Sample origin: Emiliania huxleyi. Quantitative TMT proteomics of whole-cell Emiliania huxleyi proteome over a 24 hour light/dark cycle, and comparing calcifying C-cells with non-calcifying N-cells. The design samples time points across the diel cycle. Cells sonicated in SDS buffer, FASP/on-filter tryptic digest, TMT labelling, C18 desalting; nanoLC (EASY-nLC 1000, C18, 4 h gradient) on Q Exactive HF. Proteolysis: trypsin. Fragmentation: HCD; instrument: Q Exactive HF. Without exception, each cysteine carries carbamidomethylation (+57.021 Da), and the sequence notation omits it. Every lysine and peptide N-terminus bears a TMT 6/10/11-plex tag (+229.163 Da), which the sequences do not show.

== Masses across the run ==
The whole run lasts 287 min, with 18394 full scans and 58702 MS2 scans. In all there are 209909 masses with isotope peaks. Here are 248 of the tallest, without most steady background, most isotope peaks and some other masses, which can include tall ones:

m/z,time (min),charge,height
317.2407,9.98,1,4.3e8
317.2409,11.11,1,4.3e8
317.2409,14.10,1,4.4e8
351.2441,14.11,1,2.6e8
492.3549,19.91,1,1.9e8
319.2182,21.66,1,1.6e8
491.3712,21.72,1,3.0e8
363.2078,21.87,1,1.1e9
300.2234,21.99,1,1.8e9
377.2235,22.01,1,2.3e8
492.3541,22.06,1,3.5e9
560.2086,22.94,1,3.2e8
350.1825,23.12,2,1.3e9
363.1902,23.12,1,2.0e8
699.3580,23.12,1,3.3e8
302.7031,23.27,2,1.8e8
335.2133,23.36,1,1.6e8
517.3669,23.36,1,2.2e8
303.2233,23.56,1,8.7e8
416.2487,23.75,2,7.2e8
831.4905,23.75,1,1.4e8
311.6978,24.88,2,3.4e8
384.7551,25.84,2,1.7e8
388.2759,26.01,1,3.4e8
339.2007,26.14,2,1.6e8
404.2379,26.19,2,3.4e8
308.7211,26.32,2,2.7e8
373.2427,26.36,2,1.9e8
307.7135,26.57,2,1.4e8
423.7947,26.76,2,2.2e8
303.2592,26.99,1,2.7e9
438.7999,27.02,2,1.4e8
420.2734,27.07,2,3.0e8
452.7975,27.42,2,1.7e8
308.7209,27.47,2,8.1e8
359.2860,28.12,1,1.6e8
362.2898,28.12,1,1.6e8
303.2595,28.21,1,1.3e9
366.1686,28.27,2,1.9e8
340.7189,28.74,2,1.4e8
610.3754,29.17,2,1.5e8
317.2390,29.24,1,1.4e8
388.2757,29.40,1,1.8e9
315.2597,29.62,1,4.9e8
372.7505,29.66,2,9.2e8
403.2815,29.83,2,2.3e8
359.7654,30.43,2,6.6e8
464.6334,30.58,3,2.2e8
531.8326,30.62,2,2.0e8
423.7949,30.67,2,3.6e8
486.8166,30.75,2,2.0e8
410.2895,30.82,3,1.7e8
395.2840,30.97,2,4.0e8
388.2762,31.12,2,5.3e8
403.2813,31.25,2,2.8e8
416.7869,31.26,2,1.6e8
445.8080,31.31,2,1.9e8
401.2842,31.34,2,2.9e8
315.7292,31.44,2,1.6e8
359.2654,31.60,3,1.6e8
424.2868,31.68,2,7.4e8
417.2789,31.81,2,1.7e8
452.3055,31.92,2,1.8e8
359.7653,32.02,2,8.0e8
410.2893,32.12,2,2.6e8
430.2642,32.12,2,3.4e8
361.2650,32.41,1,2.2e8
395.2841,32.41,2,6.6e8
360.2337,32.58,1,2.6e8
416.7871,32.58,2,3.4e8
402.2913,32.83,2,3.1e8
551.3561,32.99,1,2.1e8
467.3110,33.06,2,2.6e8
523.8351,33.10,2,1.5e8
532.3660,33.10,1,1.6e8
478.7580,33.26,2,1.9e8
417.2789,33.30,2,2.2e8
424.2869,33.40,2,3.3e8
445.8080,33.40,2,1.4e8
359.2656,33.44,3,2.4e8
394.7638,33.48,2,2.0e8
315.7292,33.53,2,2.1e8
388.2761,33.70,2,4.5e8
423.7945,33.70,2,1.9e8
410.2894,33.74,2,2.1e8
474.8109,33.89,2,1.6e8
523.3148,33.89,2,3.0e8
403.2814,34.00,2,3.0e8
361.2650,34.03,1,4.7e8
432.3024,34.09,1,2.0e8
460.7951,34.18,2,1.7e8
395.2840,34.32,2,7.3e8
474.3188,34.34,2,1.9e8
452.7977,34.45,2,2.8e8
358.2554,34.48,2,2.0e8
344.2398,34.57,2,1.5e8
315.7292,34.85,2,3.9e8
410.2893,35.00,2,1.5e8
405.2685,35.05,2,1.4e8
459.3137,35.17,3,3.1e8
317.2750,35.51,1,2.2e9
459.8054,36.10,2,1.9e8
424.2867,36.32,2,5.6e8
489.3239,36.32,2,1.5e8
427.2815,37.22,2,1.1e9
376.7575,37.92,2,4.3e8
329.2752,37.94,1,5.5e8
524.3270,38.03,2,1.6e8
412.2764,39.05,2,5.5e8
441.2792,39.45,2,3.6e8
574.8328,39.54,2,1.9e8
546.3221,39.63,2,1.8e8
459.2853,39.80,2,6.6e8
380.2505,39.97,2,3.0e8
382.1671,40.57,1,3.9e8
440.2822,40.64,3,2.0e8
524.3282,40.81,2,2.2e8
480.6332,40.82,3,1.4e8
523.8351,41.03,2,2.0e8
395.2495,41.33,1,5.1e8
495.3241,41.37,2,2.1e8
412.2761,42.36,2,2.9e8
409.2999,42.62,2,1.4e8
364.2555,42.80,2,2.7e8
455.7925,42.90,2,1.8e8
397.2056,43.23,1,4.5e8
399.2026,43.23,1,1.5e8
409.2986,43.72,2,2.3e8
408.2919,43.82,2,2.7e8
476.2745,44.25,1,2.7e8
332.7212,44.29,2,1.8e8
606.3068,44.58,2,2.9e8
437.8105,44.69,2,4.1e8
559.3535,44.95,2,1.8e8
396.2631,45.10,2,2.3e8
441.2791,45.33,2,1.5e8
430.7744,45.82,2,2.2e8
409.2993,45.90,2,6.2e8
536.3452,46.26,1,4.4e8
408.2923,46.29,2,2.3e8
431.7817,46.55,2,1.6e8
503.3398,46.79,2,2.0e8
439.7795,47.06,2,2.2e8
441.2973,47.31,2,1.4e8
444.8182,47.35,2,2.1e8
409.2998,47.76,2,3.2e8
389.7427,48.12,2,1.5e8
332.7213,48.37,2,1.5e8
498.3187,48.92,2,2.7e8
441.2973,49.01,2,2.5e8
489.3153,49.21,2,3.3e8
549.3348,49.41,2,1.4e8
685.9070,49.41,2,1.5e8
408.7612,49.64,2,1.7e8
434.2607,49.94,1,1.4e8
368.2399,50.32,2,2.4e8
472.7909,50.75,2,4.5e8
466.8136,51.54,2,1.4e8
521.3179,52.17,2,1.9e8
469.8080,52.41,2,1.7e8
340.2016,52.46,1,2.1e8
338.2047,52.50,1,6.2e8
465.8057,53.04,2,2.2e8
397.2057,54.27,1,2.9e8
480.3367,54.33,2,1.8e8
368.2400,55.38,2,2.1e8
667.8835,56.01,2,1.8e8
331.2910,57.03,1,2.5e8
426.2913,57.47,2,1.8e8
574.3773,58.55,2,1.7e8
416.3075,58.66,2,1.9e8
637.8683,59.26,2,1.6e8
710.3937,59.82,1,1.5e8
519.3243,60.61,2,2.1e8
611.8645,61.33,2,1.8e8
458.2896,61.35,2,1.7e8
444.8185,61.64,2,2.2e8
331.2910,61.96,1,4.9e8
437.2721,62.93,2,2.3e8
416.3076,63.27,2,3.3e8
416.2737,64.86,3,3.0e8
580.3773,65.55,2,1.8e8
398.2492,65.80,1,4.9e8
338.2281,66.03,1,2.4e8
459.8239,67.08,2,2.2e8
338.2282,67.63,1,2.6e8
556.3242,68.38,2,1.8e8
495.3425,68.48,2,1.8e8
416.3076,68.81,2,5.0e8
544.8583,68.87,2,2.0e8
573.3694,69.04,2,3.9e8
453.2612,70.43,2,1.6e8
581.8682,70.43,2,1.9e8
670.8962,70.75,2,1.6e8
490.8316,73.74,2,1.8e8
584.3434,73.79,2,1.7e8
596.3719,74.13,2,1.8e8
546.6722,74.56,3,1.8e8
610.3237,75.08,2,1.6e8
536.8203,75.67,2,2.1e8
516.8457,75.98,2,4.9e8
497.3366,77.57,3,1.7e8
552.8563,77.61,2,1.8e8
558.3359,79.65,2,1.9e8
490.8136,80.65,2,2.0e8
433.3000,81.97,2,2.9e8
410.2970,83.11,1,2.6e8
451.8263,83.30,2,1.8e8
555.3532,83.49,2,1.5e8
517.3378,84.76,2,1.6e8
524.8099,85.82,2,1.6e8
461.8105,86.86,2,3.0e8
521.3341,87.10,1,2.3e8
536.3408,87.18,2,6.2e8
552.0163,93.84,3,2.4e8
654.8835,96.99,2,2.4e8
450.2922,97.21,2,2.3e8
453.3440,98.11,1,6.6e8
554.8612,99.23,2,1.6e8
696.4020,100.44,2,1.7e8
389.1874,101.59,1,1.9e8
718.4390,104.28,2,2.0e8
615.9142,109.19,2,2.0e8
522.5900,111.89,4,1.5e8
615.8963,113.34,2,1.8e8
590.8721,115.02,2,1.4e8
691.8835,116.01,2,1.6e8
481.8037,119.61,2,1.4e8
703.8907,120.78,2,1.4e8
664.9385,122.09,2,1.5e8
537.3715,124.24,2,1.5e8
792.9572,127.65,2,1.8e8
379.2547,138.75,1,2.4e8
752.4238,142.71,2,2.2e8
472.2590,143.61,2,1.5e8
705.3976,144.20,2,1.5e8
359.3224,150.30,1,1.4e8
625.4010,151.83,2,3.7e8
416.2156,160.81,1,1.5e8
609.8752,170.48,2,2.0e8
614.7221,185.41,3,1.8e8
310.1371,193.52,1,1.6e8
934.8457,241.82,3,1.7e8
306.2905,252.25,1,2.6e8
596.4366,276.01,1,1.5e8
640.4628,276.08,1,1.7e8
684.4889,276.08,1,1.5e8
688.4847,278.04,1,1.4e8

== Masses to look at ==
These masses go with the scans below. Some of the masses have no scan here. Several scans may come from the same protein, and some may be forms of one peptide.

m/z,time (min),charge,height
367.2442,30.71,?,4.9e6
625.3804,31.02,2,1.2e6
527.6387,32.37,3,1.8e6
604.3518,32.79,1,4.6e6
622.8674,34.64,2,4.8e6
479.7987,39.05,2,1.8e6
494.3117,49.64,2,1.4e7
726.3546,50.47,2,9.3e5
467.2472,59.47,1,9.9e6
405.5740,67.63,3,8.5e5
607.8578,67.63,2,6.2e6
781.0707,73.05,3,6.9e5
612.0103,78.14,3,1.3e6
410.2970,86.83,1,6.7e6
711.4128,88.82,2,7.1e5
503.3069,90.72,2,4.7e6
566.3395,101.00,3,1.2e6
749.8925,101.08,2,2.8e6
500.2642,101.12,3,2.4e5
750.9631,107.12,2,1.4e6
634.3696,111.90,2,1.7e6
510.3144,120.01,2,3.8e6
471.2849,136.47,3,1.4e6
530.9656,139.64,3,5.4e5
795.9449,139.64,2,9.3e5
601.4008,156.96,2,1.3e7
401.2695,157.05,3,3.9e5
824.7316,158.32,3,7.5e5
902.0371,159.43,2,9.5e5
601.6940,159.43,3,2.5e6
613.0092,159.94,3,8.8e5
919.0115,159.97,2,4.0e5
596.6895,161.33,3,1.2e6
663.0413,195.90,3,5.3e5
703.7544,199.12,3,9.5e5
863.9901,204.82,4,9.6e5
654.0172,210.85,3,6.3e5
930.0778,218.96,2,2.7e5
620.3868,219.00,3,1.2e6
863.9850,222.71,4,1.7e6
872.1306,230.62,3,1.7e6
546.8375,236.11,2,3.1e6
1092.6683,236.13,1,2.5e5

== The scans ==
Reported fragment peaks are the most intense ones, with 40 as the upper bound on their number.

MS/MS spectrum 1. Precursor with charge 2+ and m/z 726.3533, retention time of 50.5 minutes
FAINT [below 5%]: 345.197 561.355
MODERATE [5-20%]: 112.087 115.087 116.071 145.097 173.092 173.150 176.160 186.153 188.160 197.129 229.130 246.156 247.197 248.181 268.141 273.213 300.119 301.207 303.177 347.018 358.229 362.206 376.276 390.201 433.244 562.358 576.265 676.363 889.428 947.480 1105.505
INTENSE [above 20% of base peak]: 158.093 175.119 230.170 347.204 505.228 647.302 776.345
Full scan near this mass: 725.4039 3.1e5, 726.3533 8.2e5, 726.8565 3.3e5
Peak annotations: 175.119 = y1 +R | 246.156 = y2 +A | 347.204 = y3 +T | 676.363 = y6 +LTD | 947.480 = y9 +AAE | 390.201 = b1 +C | 505.228 = b2 +D | 576.265 = b3 +A | 647.302 = b4 +A | 776.345 = b5 +E | 889.428 = b6 +L | 1105.505 = b8 +TD | 158.093 = y1-NH3 | 229.130 = y2-NH3 | 362.206 = a1 | 145.097 = int(TA-CO) | 173.092 = int(TA) | 112.087 = Imm-R-NH3 | 230.170 = cleaved tag
Shortlist:
- CDAAELTDTAR (confidence 0.99)

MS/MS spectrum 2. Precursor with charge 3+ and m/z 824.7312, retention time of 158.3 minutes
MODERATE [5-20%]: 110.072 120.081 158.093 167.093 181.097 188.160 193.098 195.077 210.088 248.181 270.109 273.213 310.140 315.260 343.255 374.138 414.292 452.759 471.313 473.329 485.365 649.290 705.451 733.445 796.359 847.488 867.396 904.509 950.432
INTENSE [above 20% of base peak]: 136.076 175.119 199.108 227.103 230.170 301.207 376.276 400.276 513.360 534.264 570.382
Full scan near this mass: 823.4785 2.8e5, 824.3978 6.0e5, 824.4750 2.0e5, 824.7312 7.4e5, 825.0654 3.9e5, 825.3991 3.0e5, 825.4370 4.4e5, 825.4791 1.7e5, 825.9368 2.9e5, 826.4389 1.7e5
Peak annotations: 175.119 = y1 +R | 534.264 = y5 | 649.290 = y6 +D | 796.359 = y7 +F | 867.396 = y8 +A | 343.255 = b1 +L | 400.276 = b2 +G | 513.360 = b3 +L | 570.382 = b4 +G | 733.445 = b5 +Y | 847.488 = b6 +N | 904.509 = b7 +G | 158.093 = y1-NH3 | 950.432 = y9-CH4SO | 315.260 = a1 | 485.365 = a3 | 705.451 = a5 | 181.097 = int(TP-H2O) | 199.108 = int(TP) | 227.103 = int(PE) | 374.138 = int(PEM[Oxidation]) | 120.081 = Imm-F | 136.076 = Imm-Y | 230.170 = cleaved tag
Shortlist:
- LGLGYNGTPEPEM[Oxidation]AFDGSSQR selected as M+1 (confidence 0.95)

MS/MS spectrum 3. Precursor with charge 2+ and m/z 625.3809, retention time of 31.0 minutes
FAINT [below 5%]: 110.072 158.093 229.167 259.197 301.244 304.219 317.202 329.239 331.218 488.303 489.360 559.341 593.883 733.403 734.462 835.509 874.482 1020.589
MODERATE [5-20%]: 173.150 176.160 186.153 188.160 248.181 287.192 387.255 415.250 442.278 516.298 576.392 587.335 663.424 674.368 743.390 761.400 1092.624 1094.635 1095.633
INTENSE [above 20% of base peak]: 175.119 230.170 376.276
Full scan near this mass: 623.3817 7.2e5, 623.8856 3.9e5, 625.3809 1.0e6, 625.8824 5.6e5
Peak annotations: 376.276 = y1 +K | 489.360 = y2 +I | 576.392 = y3 +S | 663.424 = y4 +S | 734.462 = y5 +A | 835.509 = y6 +T | 287.192 = b1 +G | 415.250 = b2 +Q | 516.298 = b3 +T | 587.335 = b4 +A | 674.368 = b5 +S | 761.400 = b6 +S | 874.482 = b7 +I | 743.390 = b6-H2O | 259.197 = a1 | 387.255 = a2 | 488.303 = a3 | 559.341 = a4 | 733.403 = a6 | 230.170 = cleaved tag
Shortlist:
- GQTASSIK (confidence 0.99)

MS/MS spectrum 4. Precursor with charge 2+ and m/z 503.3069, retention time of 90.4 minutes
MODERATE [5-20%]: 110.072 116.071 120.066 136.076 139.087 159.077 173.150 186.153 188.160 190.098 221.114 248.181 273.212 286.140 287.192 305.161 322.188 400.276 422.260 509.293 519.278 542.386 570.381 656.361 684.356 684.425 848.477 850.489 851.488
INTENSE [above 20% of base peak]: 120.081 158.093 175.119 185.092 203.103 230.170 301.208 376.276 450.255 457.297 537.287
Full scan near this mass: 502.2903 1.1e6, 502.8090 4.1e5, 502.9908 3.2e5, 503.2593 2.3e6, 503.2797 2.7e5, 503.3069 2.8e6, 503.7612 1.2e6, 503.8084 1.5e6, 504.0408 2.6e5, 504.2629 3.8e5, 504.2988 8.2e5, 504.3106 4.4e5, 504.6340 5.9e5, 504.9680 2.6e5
Peak annotations: 175.119 = y1 +R | 322.188 = y2 +F | 301.208 = b1 +A | 400.276 = b2 +V | 457.297 = b3 +G | 570.381 = b4 +L | 684.425 = b5 +N | 158.093 = y1-NH3 | 305.161 = y2-NH3 | 273.212 = a1 | 542.386 = a4 | 120.081 = Imm-F | 230.170 = cleaved tag
Shortlist:
- AVGLNFR (confidence 0.99)

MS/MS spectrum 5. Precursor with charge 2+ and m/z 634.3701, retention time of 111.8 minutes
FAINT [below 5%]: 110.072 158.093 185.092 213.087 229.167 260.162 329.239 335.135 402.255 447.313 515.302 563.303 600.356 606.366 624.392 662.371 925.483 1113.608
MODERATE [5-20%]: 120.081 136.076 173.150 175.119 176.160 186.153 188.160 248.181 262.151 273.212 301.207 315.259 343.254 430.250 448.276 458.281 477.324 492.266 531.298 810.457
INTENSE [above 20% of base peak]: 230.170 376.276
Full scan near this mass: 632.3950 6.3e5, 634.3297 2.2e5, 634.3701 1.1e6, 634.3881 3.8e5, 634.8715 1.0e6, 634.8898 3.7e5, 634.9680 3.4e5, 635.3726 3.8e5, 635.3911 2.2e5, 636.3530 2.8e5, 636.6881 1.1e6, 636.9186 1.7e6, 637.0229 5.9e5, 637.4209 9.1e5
Peak annotations: 376.276 = y1 +K | 477.324 = y2 +T | 606.366 = y3 +E | 810.457 = y5 +GF | 925.483 = y6 +D | 343.254 = b1 +L | 458.281 = b2 +D | 515.302 = b3 +G | 662.371 = b4 +F | 315.259 = a1 | 120.081 = Imm-F | 230.170 = cleaved tag
Shortlist:
- LDGFETK (confidence 0.99)

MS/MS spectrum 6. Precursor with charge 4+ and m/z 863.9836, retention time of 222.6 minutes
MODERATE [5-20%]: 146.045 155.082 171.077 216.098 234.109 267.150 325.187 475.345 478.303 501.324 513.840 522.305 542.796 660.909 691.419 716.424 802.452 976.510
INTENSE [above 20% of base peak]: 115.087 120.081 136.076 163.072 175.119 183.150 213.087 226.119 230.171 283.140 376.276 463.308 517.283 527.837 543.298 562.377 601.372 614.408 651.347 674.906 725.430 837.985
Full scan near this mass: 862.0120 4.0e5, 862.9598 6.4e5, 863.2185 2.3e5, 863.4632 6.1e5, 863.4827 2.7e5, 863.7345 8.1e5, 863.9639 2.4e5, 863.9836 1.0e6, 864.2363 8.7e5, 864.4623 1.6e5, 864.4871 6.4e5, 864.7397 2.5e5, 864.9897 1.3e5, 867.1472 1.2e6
Peak annotations: 376.276 = y1 +K | 463.308 = y2 +S | 562.377 = y3 +V | 517.283 = b3 +SEA | 230.171 = cleaved tag
Shortlist:
- SEAPQSQLPIIDLDVLRPGM[Oxidation]TELAAVSK (confidence 0.60)

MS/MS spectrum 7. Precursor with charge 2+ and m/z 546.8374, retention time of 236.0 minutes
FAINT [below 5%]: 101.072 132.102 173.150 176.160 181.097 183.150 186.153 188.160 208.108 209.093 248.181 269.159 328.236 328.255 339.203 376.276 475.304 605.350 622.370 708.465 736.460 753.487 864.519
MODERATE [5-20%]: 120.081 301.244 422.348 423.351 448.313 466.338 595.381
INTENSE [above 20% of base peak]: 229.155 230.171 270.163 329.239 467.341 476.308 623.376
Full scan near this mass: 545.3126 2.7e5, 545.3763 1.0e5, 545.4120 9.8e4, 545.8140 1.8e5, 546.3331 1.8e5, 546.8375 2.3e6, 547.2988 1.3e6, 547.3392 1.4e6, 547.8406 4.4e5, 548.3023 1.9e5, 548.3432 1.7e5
Peak annotations: 132.102 = y1 +L | 229.155 = y2 +P | 329.239 = b1 +V | 476.308 = b2 +F | 623.376 = b3 +F | 736.460 = b4 +L | 864.519 = b5 +Q | 339.203 = y3-H2O | 301.244 = a1 | 448.313 = a2 | 595.381 = a3 | 708.465 = a4 | 101.072 = Imm-Q | 120.081 = Imm-F | 230.171 = cleaved tag
Shortlist:
- VFFLQPL (confidence 0.99)

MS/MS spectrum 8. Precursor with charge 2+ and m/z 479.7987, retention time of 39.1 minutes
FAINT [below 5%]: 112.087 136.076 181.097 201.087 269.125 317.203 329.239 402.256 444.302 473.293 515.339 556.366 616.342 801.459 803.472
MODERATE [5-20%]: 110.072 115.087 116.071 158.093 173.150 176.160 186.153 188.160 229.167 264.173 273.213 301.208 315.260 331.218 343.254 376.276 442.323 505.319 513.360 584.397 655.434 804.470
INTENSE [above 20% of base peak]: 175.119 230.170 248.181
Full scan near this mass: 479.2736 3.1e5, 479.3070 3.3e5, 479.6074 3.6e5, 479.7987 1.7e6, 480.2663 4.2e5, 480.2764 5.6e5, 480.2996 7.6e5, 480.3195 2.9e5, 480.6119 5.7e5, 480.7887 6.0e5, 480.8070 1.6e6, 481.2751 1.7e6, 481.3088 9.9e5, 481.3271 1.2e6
Peak annotations: 175.119 = y1 +R | 616.342 = y6 | 343.254 = b1 +L | 442.323 = b2 +V | 513.360 = b3 +A | 584.397 = b4 +A | 655.434 = b5 +A | 158.093 = y1-NH3 | 315.260 = a1 | 112.087 = Imm-R-NH3 | 230.170 = cleaved tag
Shortlist:
- LVAAAER (confidence 0.98)

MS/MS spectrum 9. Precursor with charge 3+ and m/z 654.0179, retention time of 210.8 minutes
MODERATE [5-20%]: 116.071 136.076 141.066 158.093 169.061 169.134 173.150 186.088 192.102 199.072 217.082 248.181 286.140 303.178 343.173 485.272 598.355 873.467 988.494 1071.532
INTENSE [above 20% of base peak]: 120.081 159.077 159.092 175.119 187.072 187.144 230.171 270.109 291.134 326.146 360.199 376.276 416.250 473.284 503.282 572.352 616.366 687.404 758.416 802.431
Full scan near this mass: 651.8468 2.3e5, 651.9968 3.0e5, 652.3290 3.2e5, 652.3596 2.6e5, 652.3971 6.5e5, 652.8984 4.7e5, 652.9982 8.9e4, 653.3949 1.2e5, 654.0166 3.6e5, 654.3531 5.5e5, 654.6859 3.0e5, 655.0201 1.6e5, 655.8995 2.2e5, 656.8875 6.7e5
Peak annotations: 175.119 = y1 +R | 303.178 = y2 +Q | 360.199 = y3 +G | 473.284 = y4 +I | 572.352 = y5 +V | 758.416 = y7 +GE | 416.250 = b1 +W | 503.282 = b2 +S | 616.366 = b3 +L | 687.404 = b4 +A | 802.431 = b5 +D | 873.467 = b6 +A | 988.494 = b7 +D | 158.093 = y1-NH3 | 343.173 = y3-NH3 | 485.272 = b2-H2O | 598.355 = b3-H2O | 1071.532 = b8-H2O | 159.077 = int(AD-CO) | 186.088 = int(GQ) | 187.072 = int(AD) | 199.072 = int(DT-H2O) | 217.082 = int(DT) | 286.140 = int(GEV) | 159.092 = Imm-W | 230.171 = cleaved tag
Shortlist:
- WSLADADTLGEVIGQR (confidence 0.99)

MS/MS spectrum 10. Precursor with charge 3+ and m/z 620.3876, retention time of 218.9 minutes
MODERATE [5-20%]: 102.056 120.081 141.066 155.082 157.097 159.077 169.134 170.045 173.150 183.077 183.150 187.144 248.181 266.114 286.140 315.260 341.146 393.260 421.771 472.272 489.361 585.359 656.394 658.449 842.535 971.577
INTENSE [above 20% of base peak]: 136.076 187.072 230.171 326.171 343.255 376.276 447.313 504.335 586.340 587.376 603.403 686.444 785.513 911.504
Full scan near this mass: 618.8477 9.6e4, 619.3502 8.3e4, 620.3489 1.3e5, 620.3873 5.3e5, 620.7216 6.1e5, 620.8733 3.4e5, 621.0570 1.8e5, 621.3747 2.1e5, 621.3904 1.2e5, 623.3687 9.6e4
Peak annotations: 376.276 = y1 +K | 447.313 = y2 +A | 504.335 = y3 +G | 603.403 = y4 +V | 343.255 = b1 +L | 587.376 = b3 +PF | 686.444 = b4 +V | 785.513 = b5 +V | 842.535 = b6 +G | 971.577 = b7 +E | 315.260 = a1 | 658.449 = a4 | 157.097 = int(VG) | 159.077 = int(GE-CO) | 187.072 = int(GE) | 286.140 = int(VGE) | 102.056 = Imm-E | 120.081 = Imm-F | 230.171 = cleaved tag
Shortlist:
- LPFVVGEATLVGAK (confidence 0.99)

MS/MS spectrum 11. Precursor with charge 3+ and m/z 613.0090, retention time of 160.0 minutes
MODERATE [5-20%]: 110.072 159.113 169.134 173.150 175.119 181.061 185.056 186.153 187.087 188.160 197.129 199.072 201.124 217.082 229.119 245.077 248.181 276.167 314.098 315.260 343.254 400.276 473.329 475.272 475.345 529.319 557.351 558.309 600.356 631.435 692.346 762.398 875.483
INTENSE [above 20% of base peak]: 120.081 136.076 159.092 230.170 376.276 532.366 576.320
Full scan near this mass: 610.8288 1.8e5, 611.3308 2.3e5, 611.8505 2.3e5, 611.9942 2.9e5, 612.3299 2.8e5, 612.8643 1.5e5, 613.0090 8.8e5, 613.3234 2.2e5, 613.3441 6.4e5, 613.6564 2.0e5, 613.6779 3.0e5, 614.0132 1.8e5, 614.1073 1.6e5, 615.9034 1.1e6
Peak annotations: 376.276 = y1 +K | 475.345 = y2 +V | 532.366 = y3 +G | 631.435 = y4 +V | 475.272 = b3 +SSA | 576.320 = b4 +T | 762.398 = b5 +W | 875.483 = b6 +L | 558.309 = b4-H2O | 199.072 = int(ES-H2O) | 201.124 = int(LD-CO) | 217.082 = int(ES) | 229.119 = int(LD) | 245.077 = int(DE) | 159.092 = Imm-W | 230.170 = cleaved tag
Shortlist:
- SSATWLDESVGVK (confidence 0.99)

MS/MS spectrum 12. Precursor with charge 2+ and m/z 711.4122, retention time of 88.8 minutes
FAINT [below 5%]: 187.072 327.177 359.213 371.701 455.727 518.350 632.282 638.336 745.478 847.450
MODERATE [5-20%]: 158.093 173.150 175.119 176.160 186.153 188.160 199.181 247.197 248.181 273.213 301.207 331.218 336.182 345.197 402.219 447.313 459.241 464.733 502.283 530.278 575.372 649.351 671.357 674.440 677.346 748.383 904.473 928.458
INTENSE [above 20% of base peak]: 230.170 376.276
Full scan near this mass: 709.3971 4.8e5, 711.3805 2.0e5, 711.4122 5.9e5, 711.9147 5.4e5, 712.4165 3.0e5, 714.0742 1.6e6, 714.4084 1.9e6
Peak annotations: 376.276 = y1 +K | 447.313 = y2 +A | 518.350 = y3 +A | 575.372 = y4 +G | 674.440 = y5 +V | 745.478 = y6 +A | 345.197 = b1 +D | 402.219 = b2 +G | 459.241 = b3 +G | 530.278 = b4 +A | 677.346 = b5 +F | 748.383 = b6 +A | 847.450 = b7 +V | 904.473 = b8 +G | 502.283 = a4 | 649.351 = a5 | 230.170 = cleaved tag
Shortlist:
- DGGAFAVGAAK (confidence 0.99)

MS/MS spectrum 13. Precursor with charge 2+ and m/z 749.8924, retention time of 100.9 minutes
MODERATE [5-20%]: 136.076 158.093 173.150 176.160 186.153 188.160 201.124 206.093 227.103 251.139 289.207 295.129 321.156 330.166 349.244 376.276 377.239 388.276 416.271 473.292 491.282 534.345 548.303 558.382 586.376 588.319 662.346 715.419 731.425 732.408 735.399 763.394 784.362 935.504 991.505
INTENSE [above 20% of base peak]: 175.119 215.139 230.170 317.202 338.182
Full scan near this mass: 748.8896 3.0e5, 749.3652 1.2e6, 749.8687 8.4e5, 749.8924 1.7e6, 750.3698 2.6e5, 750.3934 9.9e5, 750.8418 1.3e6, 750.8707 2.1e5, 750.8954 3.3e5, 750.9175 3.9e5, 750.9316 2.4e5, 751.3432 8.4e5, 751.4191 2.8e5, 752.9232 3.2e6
Peak annotations: 175.119 = y1 +R | 338.182 = y2 +Y | 784.362 = y6 | 317.202 = b1 +S | 416.271 = b2 +V | 473.292 = b3 +G | 586.376 = b4 +L | 715.419 = b5 +E | 935.504 = b7 +YG | 158.093 = y1-NH3 | 321.156 = y2-NH3 | 289.207 = a1 | 388.276 = a2 | 558.382 = a4 | 136.076 = Imm-Y | 230.170 = cleaved tag
Shortlist:
- SVGLEYGPEYR (confidence 0.99)

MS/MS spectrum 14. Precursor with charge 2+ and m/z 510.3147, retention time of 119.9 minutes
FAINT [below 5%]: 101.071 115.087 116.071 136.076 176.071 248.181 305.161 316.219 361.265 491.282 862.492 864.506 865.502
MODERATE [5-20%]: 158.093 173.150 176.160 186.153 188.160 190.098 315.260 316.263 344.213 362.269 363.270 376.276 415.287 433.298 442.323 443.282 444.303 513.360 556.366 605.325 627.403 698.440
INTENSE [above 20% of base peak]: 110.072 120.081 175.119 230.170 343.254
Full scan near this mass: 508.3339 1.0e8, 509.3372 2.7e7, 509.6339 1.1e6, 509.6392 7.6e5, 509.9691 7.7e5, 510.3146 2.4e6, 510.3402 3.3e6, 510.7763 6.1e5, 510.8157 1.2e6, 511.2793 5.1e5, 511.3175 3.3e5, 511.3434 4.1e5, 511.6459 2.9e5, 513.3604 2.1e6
Peak annotations: 175.119 = y1 +R | 344.213 = b1 +N | 443.282 = b2 +V | 556.366 = b3 +L | 627.403 = b4 +A | 698.440 = b5 +A | 158.093 = y1-NH3 | 305.161 = y2-NH3 | 316.219 = a1 | 415.287 = a2 | 120.081 = Imm-F | 230.170 = cleaved tag
Shortlist:
- NVLAAFR (confidence 0.99)

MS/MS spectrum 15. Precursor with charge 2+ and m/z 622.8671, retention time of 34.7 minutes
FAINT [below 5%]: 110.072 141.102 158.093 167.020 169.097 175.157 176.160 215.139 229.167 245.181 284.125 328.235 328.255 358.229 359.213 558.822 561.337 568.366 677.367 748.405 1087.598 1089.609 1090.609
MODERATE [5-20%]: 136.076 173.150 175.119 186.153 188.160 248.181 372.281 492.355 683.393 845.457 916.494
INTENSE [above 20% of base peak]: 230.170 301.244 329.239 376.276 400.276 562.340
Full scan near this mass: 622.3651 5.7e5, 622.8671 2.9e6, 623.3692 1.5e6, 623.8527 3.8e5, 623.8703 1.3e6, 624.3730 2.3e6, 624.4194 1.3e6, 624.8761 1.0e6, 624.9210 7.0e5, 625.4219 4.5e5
Peak annotations: 376.276 = y1 +K | 562.340 = y3 +GE | 677.367 = y4 +D | 748.405 = y5 +A | 845.457 = y6 +P | 916.494 = y7 +A | 329.239 = b1 +V | 400.276 = b2 +A | 568.366 = b4 +PA | 683.393 = b5 +D | 301.244 = a1 | 372.281 = a2 | 141.102 = int(AP-CO) | 169.097 = int(AP) | 284.125 = int(PAD) | 230.170 = cleaved tag
Shortlist:
- VAPADGEK (confidence 0.99)

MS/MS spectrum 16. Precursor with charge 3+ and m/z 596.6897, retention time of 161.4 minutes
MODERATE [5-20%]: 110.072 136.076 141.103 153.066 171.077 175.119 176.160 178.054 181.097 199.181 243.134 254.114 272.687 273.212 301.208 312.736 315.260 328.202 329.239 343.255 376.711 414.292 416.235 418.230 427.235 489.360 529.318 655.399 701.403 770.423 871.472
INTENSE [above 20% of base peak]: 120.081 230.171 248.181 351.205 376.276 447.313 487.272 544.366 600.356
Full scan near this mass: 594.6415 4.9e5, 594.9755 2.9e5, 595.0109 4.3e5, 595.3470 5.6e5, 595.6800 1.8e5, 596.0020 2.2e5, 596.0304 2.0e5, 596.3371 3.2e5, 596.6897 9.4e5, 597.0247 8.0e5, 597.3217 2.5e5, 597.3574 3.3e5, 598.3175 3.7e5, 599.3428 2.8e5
Peak annotations: 376.276 = y1 +K | 447.313 = y2 +A | 544.366 = y3 +P | 272.687 = y3++ | 416.235 = b2 +GE | 487.272 = b3 +A | 600.356 = b4 +L | 701.403 = b5 +T | 655.399 = y4-H2O | 328.202 = y4-H2O++ | 770.423 = b6-H2O | 871.472 = b7-H2O | 243.134 = int(LE) | 230.171 = cleaved tag
Shortlist:
- GEALTSTLLEPAK (confidence 0.99)

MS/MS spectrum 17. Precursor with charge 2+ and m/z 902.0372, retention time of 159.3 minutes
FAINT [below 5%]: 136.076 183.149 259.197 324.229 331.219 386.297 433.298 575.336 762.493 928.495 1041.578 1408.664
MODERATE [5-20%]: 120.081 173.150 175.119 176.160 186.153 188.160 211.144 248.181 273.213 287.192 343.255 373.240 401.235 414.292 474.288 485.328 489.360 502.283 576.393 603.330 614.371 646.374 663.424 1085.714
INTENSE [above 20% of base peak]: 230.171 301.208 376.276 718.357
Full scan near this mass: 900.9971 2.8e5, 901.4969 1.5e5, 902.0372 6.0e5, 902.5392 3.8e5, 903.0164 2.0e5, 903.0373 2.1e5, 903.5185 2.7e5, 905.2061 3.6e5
Peak annotations: 376.276 = y1 +K | 489.360 = y2 +I | 576.393 = y3 +S | 663.424 = y4 +S | 762.493 = y5 +V | 1085.714 = y8 +PLL | 287.192 = b1 +G | 401.235 = b2 +N | 502.283 = b3 +T | 603.330 = b4 +T | 718.357 = b5 +D | 928.495 = b7 +PL | 1041.578 = b8 +L | 259.197 = a1 | 373.240 = a2 | 474.288 = a3 | 575.336 = a4 | 183.149 = int(PL-CO) | 211.144 = int(PL) | 324.229 = int(PLL) | 230.171 = cleaved tag
Shortlist:
- GNTTDPLLVSSIK (confidence 0.99)

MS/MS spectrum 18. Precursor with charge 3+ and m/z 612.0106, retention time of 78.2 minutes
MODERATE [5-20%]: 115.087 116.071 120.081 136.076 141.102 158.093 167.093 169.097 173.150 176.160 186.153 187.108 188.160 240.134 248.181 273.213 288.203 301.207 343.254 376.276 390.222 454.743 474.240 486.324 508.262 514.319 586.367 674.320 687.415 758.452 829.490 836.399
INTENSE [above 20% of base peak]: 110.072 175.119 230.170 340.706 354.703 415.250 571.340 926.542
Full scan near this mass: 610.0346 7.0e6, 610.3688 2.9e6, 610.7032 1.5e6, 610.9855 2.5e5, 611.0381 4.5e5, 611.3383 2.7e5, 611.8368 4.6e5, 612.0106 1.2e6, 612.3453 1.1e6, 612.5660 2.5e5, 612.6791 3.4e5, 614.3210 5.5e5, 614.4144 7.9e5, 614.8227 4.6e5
Peak annotations: 175.119 = y1 +R | 288.203 = y2 +L | 687.415 = y7 | 758.452 = y8 +A | 829.490 = y9 +A | 926.542 = y10 +P | 301.207 = b1 +A | 415.250 = b2 +N | 514.319 = b3 +V | 571.340 = b4 +G | 354.703 = b5++ +H | 390.222 = b6++ +A | 454.743 = b7++ +E | 158.093 = y1-NH3 | 273.213 = a1 | 486.324 = a3 | 141.102 = int(PA-CO) | 169.097 = int(PA) | 240.134 = int(PAA) | 110.072 = Imm-H | 230.170 = cleaved tag
Shortlist:
- ANVGHAEPAAGATGLLR (confidence 0.99)

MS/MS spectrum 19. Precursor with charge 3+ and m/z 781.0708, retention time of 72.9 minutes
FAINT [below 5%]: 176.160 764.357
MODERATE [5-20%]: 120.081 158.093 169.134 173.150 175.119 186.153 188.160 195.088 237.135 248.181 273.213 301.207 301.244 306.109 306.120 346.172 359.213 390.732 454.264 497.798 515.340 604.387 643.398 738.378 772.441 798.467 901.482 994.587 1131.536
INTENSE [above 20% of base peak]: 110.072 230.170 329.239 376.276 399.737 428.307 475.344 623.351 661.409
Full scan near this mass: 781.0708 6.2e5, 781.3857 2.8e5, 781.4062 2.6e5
Peak annotations: 376.276 = y1 +K | 475.344 = y2 +V | 604.387 = y3 +E | 661.409 = y4 +G | 798.467 = y5 +H | 399.737 = y5++ | 994.587 = y7 +PV | 497.798 = y7++ | 329.239 = b1 +V | 428.307 = b2 +V | 515.340 = b3 +S | 643.398 = b4 +Q | 772.441 = b5 +E | 901.482 = b6 +E | 1131.536 = b8 +DD | 390.732 = y5-H2O++ | 301.244 = a1 | 195.088 = int(HG) | 237.135 = int(VH) | 110.072 = Imm-H | 230.170 = cleaved tag
Shortlist:
- VVSQEEDDSEPVHGEVK (confidence 0.99)

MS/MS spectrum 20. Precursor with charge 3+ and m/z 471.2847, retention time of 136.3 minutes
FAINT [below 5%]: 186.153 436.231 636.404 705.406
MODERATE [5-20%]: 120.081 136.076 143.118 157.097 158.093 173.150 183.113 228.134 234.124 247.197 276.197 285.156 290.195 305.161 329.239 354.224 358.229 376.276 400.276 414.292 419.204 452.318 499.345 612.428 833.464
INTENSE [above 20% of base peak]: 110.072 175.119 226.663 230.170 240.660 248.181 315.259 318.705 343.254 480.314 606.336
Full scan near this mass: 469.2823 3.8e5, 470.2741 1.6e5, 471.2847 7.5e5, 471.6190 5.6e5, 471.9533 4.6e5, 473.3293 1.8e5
Peak annotations: 175.119 = y1 +R | 436.231 = y3 +NF | 606.336 = y5 +GL | 705.406 = y6 +V | 833.464 = y8 +GA | 343.254 = b1 +L | 480.314 = b2 +H | 240.660 = b2++ | 290.195 = b3++ +V | 636.404 = b4 +G | 318.705 = b4++ | 354.224 = b5++ +A | 158.093 = y1-NH3 | 305.161 = y2-NH3 | 419.204 = y3-NH3 | 315.259 = a1 | 452.318 = a2 | 157.097 = int(VG) | 228.134 = int(LN) | 285.156 = int(GLN) | 110.072 = Imm-H | 120.081 = Imm-F | 230.170 = cleaved tag
Shortlist:
- LHVGAVGLNFR (confidence 0.99)

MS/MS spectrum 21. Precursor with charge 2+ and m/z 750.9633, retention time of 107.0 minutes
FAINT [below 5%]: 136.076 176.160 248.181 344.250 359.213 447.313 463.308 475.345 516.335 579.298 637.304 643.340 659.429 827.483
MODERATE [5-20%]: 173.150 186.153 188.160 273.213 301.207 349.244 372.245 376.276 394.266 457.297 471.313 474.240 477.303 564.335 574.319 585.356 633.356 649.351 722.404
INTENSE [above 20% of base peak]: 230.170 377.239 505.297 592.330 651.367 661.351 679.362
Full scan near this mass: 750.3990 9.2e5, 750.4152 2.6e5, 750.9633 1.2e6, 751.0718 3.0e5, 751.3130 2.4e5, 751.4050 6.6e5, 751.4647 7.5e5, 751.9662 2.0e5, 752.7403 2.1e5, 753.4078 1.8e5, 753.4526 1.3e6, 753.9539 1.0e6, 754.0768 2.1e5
Peak annotations: 376.276 = y1 +K | 475.345 = y2 +V | 301.207 = b1 +A | 372.245 = b2 +A | 471.313 = b3 +V | 585.356 = b4 +N | 827.483 = b6 +LE | 273.213 = a1 | 344.250 = a2 | 230.170 = cleaved tag
Shortlist:
- AAVNLEAQVK (confidence 0.90)

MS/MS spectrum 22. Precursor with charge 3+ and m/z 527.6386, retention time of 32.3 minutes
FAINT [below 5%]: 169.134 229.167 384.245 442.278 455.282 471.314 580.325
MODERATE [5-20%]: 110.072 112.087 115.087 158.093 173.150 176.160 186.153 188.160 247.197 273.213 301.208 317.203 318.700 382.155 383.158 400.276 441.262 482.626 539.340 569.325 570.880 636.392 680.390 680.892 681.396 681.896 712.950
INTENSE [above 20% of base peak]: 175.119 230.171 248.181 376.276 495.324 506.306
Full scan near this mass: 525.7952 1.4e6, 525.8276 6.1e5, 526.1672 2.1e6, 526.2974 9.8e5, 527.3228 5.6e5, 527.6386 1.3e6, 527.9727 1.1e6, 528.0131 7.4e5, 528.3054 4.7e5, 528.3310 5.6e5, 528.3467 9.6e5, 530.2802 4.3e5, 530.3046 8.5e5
Peak annotations: 376.276 = y1 +K | 539.340 = y2 +Y | 636.392 = y3 +P | 318.700 = y3++ | 301.208 = b1 +A | 384.245 = b2-CH4SO | 455.282 = b3-CH4SO | 569.325 = b4-CH4SO | 273.213 = a1 | 506.306 = p-CH4SO+++ | 112.087 = Imm-R-NH3 | 230.171 = cleaved tag
Shortlist:
- AM[Oxidation]ANVGRPYK (confidence 0.45)

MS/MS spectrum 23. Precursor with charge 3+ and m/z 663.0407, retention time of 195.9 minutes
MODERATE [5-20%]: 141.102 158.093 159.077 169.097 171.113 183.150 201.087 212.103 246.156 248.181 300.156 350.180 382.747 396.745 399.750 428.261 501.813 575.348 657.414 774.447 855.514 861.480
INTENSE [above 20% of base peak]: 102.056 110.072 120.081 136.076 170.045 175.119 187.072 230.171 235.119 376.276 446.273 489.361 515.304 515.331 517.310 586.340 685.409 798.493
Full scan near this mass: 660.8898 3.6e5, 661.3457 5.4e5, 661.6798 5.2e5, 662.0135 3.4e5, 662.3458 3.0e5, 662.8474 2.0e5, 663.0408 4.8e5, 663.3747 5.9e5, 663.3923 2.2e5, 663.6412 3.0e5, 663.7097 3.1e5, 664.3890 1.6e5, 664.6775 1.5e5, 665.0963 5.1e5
Peak annotations: 175.119 = y1 +R | 246.156 = y2 +A | 446.273 = y4 +SI | 517.310 = y5 +A | 774.447 = y8 +GSL | 861.480 = y9 +S | 515.304 = b3 +IGD | 586.340 = b4 +A | 685.409 = b5 +V | 798.493 = b6 +L | 855.514 = b7 +G | 158.093 = y1-NH3 | 428.261 = y4-H2O | 657.414 = a5 | 300.156 = int(LGE) | 102.056 = Imm-E | 230.171 = cleaved tag
Shortlist:
- IGDAVLGEAASGSLASIAR (confidence 0.99)

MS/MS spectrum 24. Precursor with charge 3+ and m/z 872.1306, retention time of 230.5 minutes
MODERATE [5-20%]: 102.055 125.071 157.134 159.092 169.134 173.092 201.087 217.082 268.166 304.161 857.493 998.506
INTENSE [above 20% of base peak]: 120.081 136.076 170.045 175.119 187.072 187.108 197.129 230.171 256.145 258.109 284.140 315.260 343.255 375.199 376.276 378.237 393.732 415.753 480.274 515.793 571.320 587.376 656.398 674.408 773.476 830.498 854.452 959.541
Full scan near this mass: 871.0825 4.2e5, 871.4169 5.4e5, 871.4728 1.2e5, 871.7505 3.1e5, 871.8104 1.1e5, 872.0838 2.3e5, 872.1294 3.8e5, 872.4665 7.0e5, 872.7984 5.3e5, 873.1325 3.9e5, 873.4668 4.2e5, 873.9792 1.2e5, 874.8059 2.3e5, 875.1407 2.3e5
Peak annotations: 175.119 = y1 +R | 304.161 = y2 +E | 375.199 = y3 +A | 571.320 = y5 +PV | 854.452 = y7 +PW | 998.506 = y9 +GS | 343.255 = b1 +L | 587.376 = b3 +PF | 674.408 = b4 +S | 773.476 = b5 +V | 830.498 = b6 +G | 959.541 = b7 +E | 656.398 = b4-H2O | 315.260 = a1 | 169.134 = int(PV-CO) | 173.092 = int(EA-CO) | 187.072 = int(GE) | 187.108 = int(SV) | 197.129 = int(PV) | 201.087 = int(EA) | 217.082 = int(TD) | 256.145 = int(PW-CO) | 258.109 = int(GEA) | 268.166 = int(PVA) | 284.140 = int(PW) | 102.055 = Imm-E | 120.081 = Imm-F | 159.092 = Imm-W | 230.171 = cleaved tag
Shortlist:
- LPFSVGEAALTDVSGSPWPVAER (confidence 0.99)

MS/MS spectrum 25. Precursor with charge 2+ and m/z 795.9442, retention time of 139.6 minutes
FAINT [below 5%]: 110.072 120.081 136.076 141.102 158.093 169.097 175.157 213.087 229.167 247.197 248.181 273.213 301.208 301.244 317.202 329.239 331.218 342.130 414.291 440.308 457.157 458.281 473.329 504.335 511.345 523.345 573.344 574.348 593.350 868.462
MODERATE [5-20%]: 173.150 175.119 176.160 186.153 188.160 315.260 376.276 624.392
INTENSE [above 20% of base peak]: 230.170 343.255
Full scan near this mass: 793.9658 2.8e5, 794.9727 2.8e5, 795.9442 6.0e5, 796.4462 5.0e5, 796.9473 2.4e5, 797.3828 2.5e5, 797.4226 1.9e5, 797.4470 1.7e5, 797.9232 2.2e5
Peak annotations: 376.276 = y1 +K | 523.345 = y2 +F | 624.392 = y3 +T | 868.462 = y5 +ED | 343.255 = b1 +L | 440.308 = b2 +P | 511.345 = b3 +A | 315.260 = a1 | 342.130 = int(PDE) | 457.157 = int(PDED) | 120.081 = Imm-F | 230.170 = cleaved tag
Shortlist:
- LPAPDEDTFK (confidence 0.99)

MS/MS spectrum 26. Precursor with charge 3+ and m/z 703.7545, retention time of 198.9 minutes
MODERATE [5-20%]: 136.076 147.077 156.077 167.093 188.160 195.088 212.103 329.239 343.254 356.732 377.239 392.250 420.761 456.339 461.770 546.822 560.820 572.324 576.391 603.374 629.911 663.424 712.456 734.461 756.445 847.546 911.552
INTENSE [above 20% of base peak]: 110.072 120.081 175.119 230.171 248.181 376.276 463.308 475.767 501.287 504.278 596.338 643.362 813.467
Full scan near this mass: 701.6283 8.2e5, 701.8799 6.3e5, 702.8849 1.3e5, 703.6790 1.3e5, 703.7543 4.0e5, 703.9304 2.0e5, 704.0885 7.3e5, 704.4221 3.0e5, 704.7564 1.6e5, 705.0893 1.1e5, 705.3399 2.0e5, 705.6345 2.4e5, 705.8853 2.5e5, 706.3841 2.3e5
Peak annotations: 376.276 = y1 +K | 463.308 = y2 +S | 576.391 = y3 +L | 663.424 = y4 +S | 734.461 = y5 +A | 847.546 = y6 +L | 329.239 = b1 +V | 501.287 = b3 +GD | 572.324 = b4 +A | 643.362 = b5 +A | 756.445 = b6 +L | 813.467 = b7 +G | 475.767 = b8++ +H | 504.278 = b9++ +G | 560.820 = b10++ +L | 596.338 = b11++ +A | 167.093 = int(GH-CO) | 195.088 = int(GH) | 110.072 = Imm-H | 230.171 = cleaved tag
Shortlist:
- VGDAALGHGLAALASLSK (confidence 0.65)
- VGDAALGHGIAALASLSK (confidence 0.35)

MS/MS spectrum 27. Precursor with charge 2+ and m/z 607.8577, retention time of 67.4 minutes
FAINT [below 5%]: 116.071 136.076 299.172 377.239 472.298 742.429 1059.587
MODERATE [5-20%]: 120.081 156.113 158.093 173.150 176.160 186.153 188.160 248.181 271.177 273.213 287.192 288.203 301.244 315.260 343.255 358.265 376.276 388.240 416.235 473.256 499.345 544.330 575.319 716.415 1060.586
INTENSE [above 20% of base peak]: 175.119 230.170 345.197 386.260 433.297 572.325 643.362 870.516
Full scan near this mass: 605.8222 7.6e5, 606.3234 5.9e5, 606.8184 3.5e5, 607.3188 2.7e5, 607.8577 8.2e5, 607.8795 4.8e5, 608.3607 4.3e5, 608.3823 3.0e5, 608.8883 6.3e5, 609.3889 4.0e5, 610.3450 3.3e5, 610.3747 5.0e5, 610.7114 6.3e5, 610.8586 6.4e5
Peak annotations: 175.119 = y1 +R | 288.203 = y2 +L | 870.516 = y9 | 345.197 = b1 +D | 416.235 = b2 +A | 473.256 = b3 +G | 572.325 = b4 +V | 643.362 = b5 +A | 742.429 = b6 +V | 158.093 = y1-NH3 | 271.177 = y2-NH3 | 388.240 = a2 | 544.330 = a4 | 299.172 = int(GQL) | 230.170 = cleaved tag
Shortlist:
- DAGVAVGQLR (confidence 0.99)

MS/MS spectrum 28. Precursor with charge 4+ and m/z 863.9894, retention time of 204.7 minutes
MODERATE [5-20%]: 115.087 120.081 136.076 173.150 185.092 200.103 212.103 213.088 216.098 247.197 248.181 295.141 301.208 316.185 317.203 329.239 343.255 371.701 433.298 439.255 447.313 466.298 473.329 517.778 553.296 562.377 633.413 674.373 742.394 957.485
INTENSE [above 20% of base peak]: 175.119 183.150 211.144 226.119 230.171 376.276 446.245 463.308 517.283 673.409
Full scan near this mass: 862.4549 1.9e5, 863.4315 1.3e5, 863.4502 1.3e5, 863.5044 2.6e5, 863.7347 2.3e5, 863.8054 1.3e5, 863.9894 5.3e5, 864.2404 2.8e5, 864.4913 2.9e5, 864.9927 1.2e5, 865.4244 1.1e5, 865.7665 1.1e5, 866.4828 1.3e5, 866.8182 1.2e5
Peak annotations: 376.276 = y1 +K | 463.308 = y2 +S | 562.377 = y3 +V | 633.413 = y4 +A | 317.203 = b1 +S | 446.245 = b2 +E | 517.283 = b3 +A | 742.394 = b5 +PQ | 957.485 = b7 +SQ | 439.255 = int(PIID) | 230.171 = cleaved tag
Shortlist:
- SEAPQSQLPIIDLDVLRPGM[Oxidation]TELAAVSK (confidence 0.90)

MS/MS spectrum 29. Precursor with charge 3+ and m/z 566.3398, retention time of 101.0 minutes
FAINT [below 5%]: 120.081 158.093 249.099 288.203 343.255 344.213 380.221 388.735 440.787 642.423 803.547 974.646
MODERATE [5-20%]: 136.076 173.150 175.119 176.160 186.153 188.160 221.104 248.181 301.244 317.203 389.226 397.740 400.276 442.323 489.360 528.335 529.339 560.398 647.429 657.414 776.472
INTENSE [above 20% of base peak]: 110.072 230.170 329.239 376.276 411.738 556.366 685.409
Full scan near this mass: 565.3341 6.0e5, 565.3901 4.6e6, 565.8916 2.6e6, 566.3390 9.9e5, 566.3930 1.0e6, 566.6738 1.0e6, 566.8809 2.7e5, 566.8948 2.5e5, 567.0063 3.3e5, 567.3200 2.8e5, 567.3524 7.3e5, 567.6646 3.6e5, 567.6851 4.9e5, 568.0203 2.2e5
Peak annotations: 376.276 = y1 +K | 489.360 = y2 +L | 560.398 = y3 +A | 647.429 = y4 +S | 776.472 = y5 +E | 329.239 = b1 +V | 442.323 = b2 +I | 556.366 = b3 +N | 685.409 = b4 +E | 411.738 = b5++ +H | 301.244 = a1 | 657.414 = a4 | 110.072 = Imm-H | 230.170 = cleaved tag
Shortlist:
- VINEHVESALK (confidence 0.99)

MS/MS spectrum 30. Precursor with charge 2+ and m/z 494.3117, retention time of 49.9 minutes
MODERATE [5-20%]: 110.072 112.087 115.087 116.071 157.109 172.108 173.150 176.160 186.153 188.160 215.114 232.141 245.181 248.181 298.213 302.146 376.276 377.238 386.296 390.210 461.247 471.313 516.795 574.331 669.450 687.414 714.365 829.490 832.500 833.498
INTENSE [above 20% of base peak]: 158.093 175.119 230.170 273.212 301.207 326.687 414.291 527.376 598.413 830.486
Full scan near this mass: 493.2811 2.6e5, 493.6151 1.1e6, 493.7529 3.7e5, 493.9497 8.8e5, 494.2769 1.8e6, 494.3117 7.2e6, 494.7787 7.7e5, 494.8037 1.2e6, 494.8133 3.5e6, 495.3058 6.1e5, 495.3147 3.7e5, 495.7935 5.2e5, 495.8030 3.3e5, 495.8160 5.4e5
Peak annotations: 175.119 = y1 +R | 232.141 = y2 +G | 390.210 = y4 +AS | 461.247 = y5 +A | 574.331 = y6 +L | 687.414 = y7 +L | 301.207 = b1 +A | 414.291 = b2 +L | 527.376 = b3 +L | 598.413 = b4 +A | 669.450 = b5 +A | 157.109 = y1-H2O | 158.093 = y1-NH3 | 215.114 = y2-NH3 | 302.146 = y3-NH3 | 273.212 = a1 | 386.296 = a2 | 298.213 = int(LLA) | 112.087 = Imm-R-NH3 | 230.170 = cleaved tag
Shortlist:
- ALLAASGR (confidence 0.99)

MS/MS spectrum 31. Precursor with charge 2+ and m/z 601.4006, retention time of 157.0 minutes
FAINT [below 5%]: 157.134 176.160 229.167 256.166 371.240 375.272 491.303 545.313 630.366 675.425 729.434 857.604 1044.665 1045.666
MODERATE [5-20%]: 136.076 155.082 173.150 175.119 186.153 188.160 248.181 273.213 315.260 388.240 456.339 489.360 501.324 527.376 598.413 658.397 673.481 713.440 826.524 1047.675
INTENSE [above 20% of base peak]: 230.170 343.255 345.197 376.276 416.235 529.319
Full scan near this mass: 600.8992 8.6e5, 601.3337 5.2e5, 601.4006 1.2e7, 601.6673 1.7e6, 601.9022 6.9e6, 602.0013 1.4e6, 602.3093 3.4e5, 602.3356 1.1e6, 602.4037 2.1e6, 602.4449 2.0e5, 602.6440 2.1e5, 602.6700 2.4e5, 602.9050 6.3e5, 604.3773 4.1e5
Peak annotations: 376.276 = y1 +K | 491.303 = y2 +D | 675.425 = y4 +AI | 343.255 = b1 +L | 456.339 = b2 +L | 527.376 = b3 +A | 598.413 = b4 +A | 826.524 = b6 +ID | 658.397 = y4-NH3 | 729.434 = y5-NH3 | 315.260 = a1 | 256.166 = int(LAA) | 230.170 = cleaved tag
Shortlist:
- LLAAIDK (confidence 0.90)

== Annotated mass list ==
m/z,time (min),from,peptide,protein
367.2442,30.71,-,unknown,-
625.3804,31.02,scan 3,GQTASSIK,PKS7
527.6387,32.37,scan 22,AM[Oxidation]ANVGRPYK (only a guess),"PKS7, if the peptide is right"
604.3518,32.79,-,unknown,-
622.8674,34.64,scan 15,VAPADGEK,PKS7
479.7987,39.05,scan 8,LVAAAER,PKS7
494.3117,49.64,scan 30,ALLAASGR,PKS7
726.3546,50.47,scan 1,CDAAELTDTAR,PKS7
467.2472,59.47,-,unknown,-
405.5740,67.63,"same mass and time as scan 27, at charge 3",DAGVAVGQLR,PKS7
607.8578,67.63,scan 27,DAGVAVGQLR,PKS7
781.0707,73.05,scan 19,VVSQEEDDSEPVHGEVK,PKS7
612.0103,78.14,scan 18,ANVGHAEPAAGATGLLR,PKS7
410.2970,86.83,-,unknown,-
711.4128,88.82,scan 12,DGGAFAVGAAK,PKS7
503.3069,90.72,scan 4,AVGLNFR,PKS7
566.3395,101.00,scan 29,VINEHVESALK,PKS7
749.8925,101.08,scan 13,SVGLEYGPEYR,PKS7
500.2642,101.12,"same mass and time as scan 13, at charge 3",SVGLEYGPEYR,PKS7
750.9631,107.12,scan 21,AAVNLEAQVK,PKS7
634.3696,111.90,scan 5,LDGFETK,PKS7
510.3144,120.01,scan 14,NVLAAFR,PKS7
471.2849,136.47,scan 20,LHVGAVGLNFR,PKS7
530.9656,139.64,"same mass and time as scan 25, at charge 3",LPAPDEDTFK,PKS7
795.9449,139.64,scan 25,LPAPDEDTFK,PKS7
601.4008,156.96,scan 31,LLAAIDK,PKS7
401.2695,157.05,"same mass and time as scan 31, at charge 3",LLAAIDK,PKS7
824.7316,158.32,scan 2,LGLGYNGTPEPEM[Oxidation]AFDGSSQR selected as M+1,PKS7
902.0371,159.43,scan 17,GNTTDPLLVSSIK,PKS7
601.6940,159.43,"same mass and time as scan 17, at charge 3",GNTTDPLLVSSIK,PKS7
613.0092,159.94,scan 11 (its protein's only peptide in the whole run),SSATWLDESVGVK,Kringle domain-containing protein (A0A6V2X3L8) (rests on one peptide)
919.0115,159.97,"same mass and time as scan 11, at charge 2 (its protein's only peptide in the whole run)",SSATWLDESVGVK,Kringle domain-containing protein (A0A6V2X3L8) (rests on one peptide)
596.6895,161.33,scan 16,GEALTSTLLEPAK,PKS7
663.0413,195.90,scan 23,IGDAVLGEAASGSLASIAR,PKS7
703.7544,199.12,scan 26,VGDAALGHGLAALASLSK (I or L uncertain),PKS7
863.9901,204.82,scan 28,SEAPQSQLPIIDLDVLRPGM[Oxidation]TELAAVSK,PKS7
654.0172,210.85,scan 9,WSLADADTLGEVIGQR,PKS7
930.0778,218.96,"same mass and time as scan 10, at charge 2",LPFVVGEATLVGAK,PKS7
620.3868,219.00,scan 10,LPFVVGEATLVGAK,PKS7
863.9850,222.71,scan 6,SEAPQSQLPIIDLDVLRPGM[Oxidation]TELAAVSK (uncertain),"PKS7, if the peptide is right"
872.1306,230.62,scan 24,LPFSVGEAALTDVSGSPWPVAER,PKS7
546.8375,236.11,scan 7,VFFLQPL,PKS7
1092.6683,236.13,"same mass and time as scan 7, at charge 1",VFFLQPL,PKS7

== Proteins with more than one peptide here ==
- Scans 1, 2, 3, 4, 5, 7, 8, 9, 10, 12, 13, 14, 15, 16, 17, 18, 19, 20, 21, 23, 24, 25, 26, 27, 28, 29, 30 and 31: 28 peptides of Polyketide synthase (PKS7, R1D509). These scans cover residues 10655-10661, 10697-10714, 10719-10725, 10917-10923, 10984-10991, 11005-11015, 11044-11051, 11644-11660, 11980-11994, 13365-13374, 13566-13579, 15170-15188, 15282-15292, 16011-16023, 16490-16496, 17378-17387, 17424-17439, 17708-17720, 17755-17765, 17904-17910, 17986-17996, 18006-18015, 18051-18073, 18240-18267, 18272-18292 and 18322-18349 of its 21165 residues. Scans 6 and 22 may belong here too.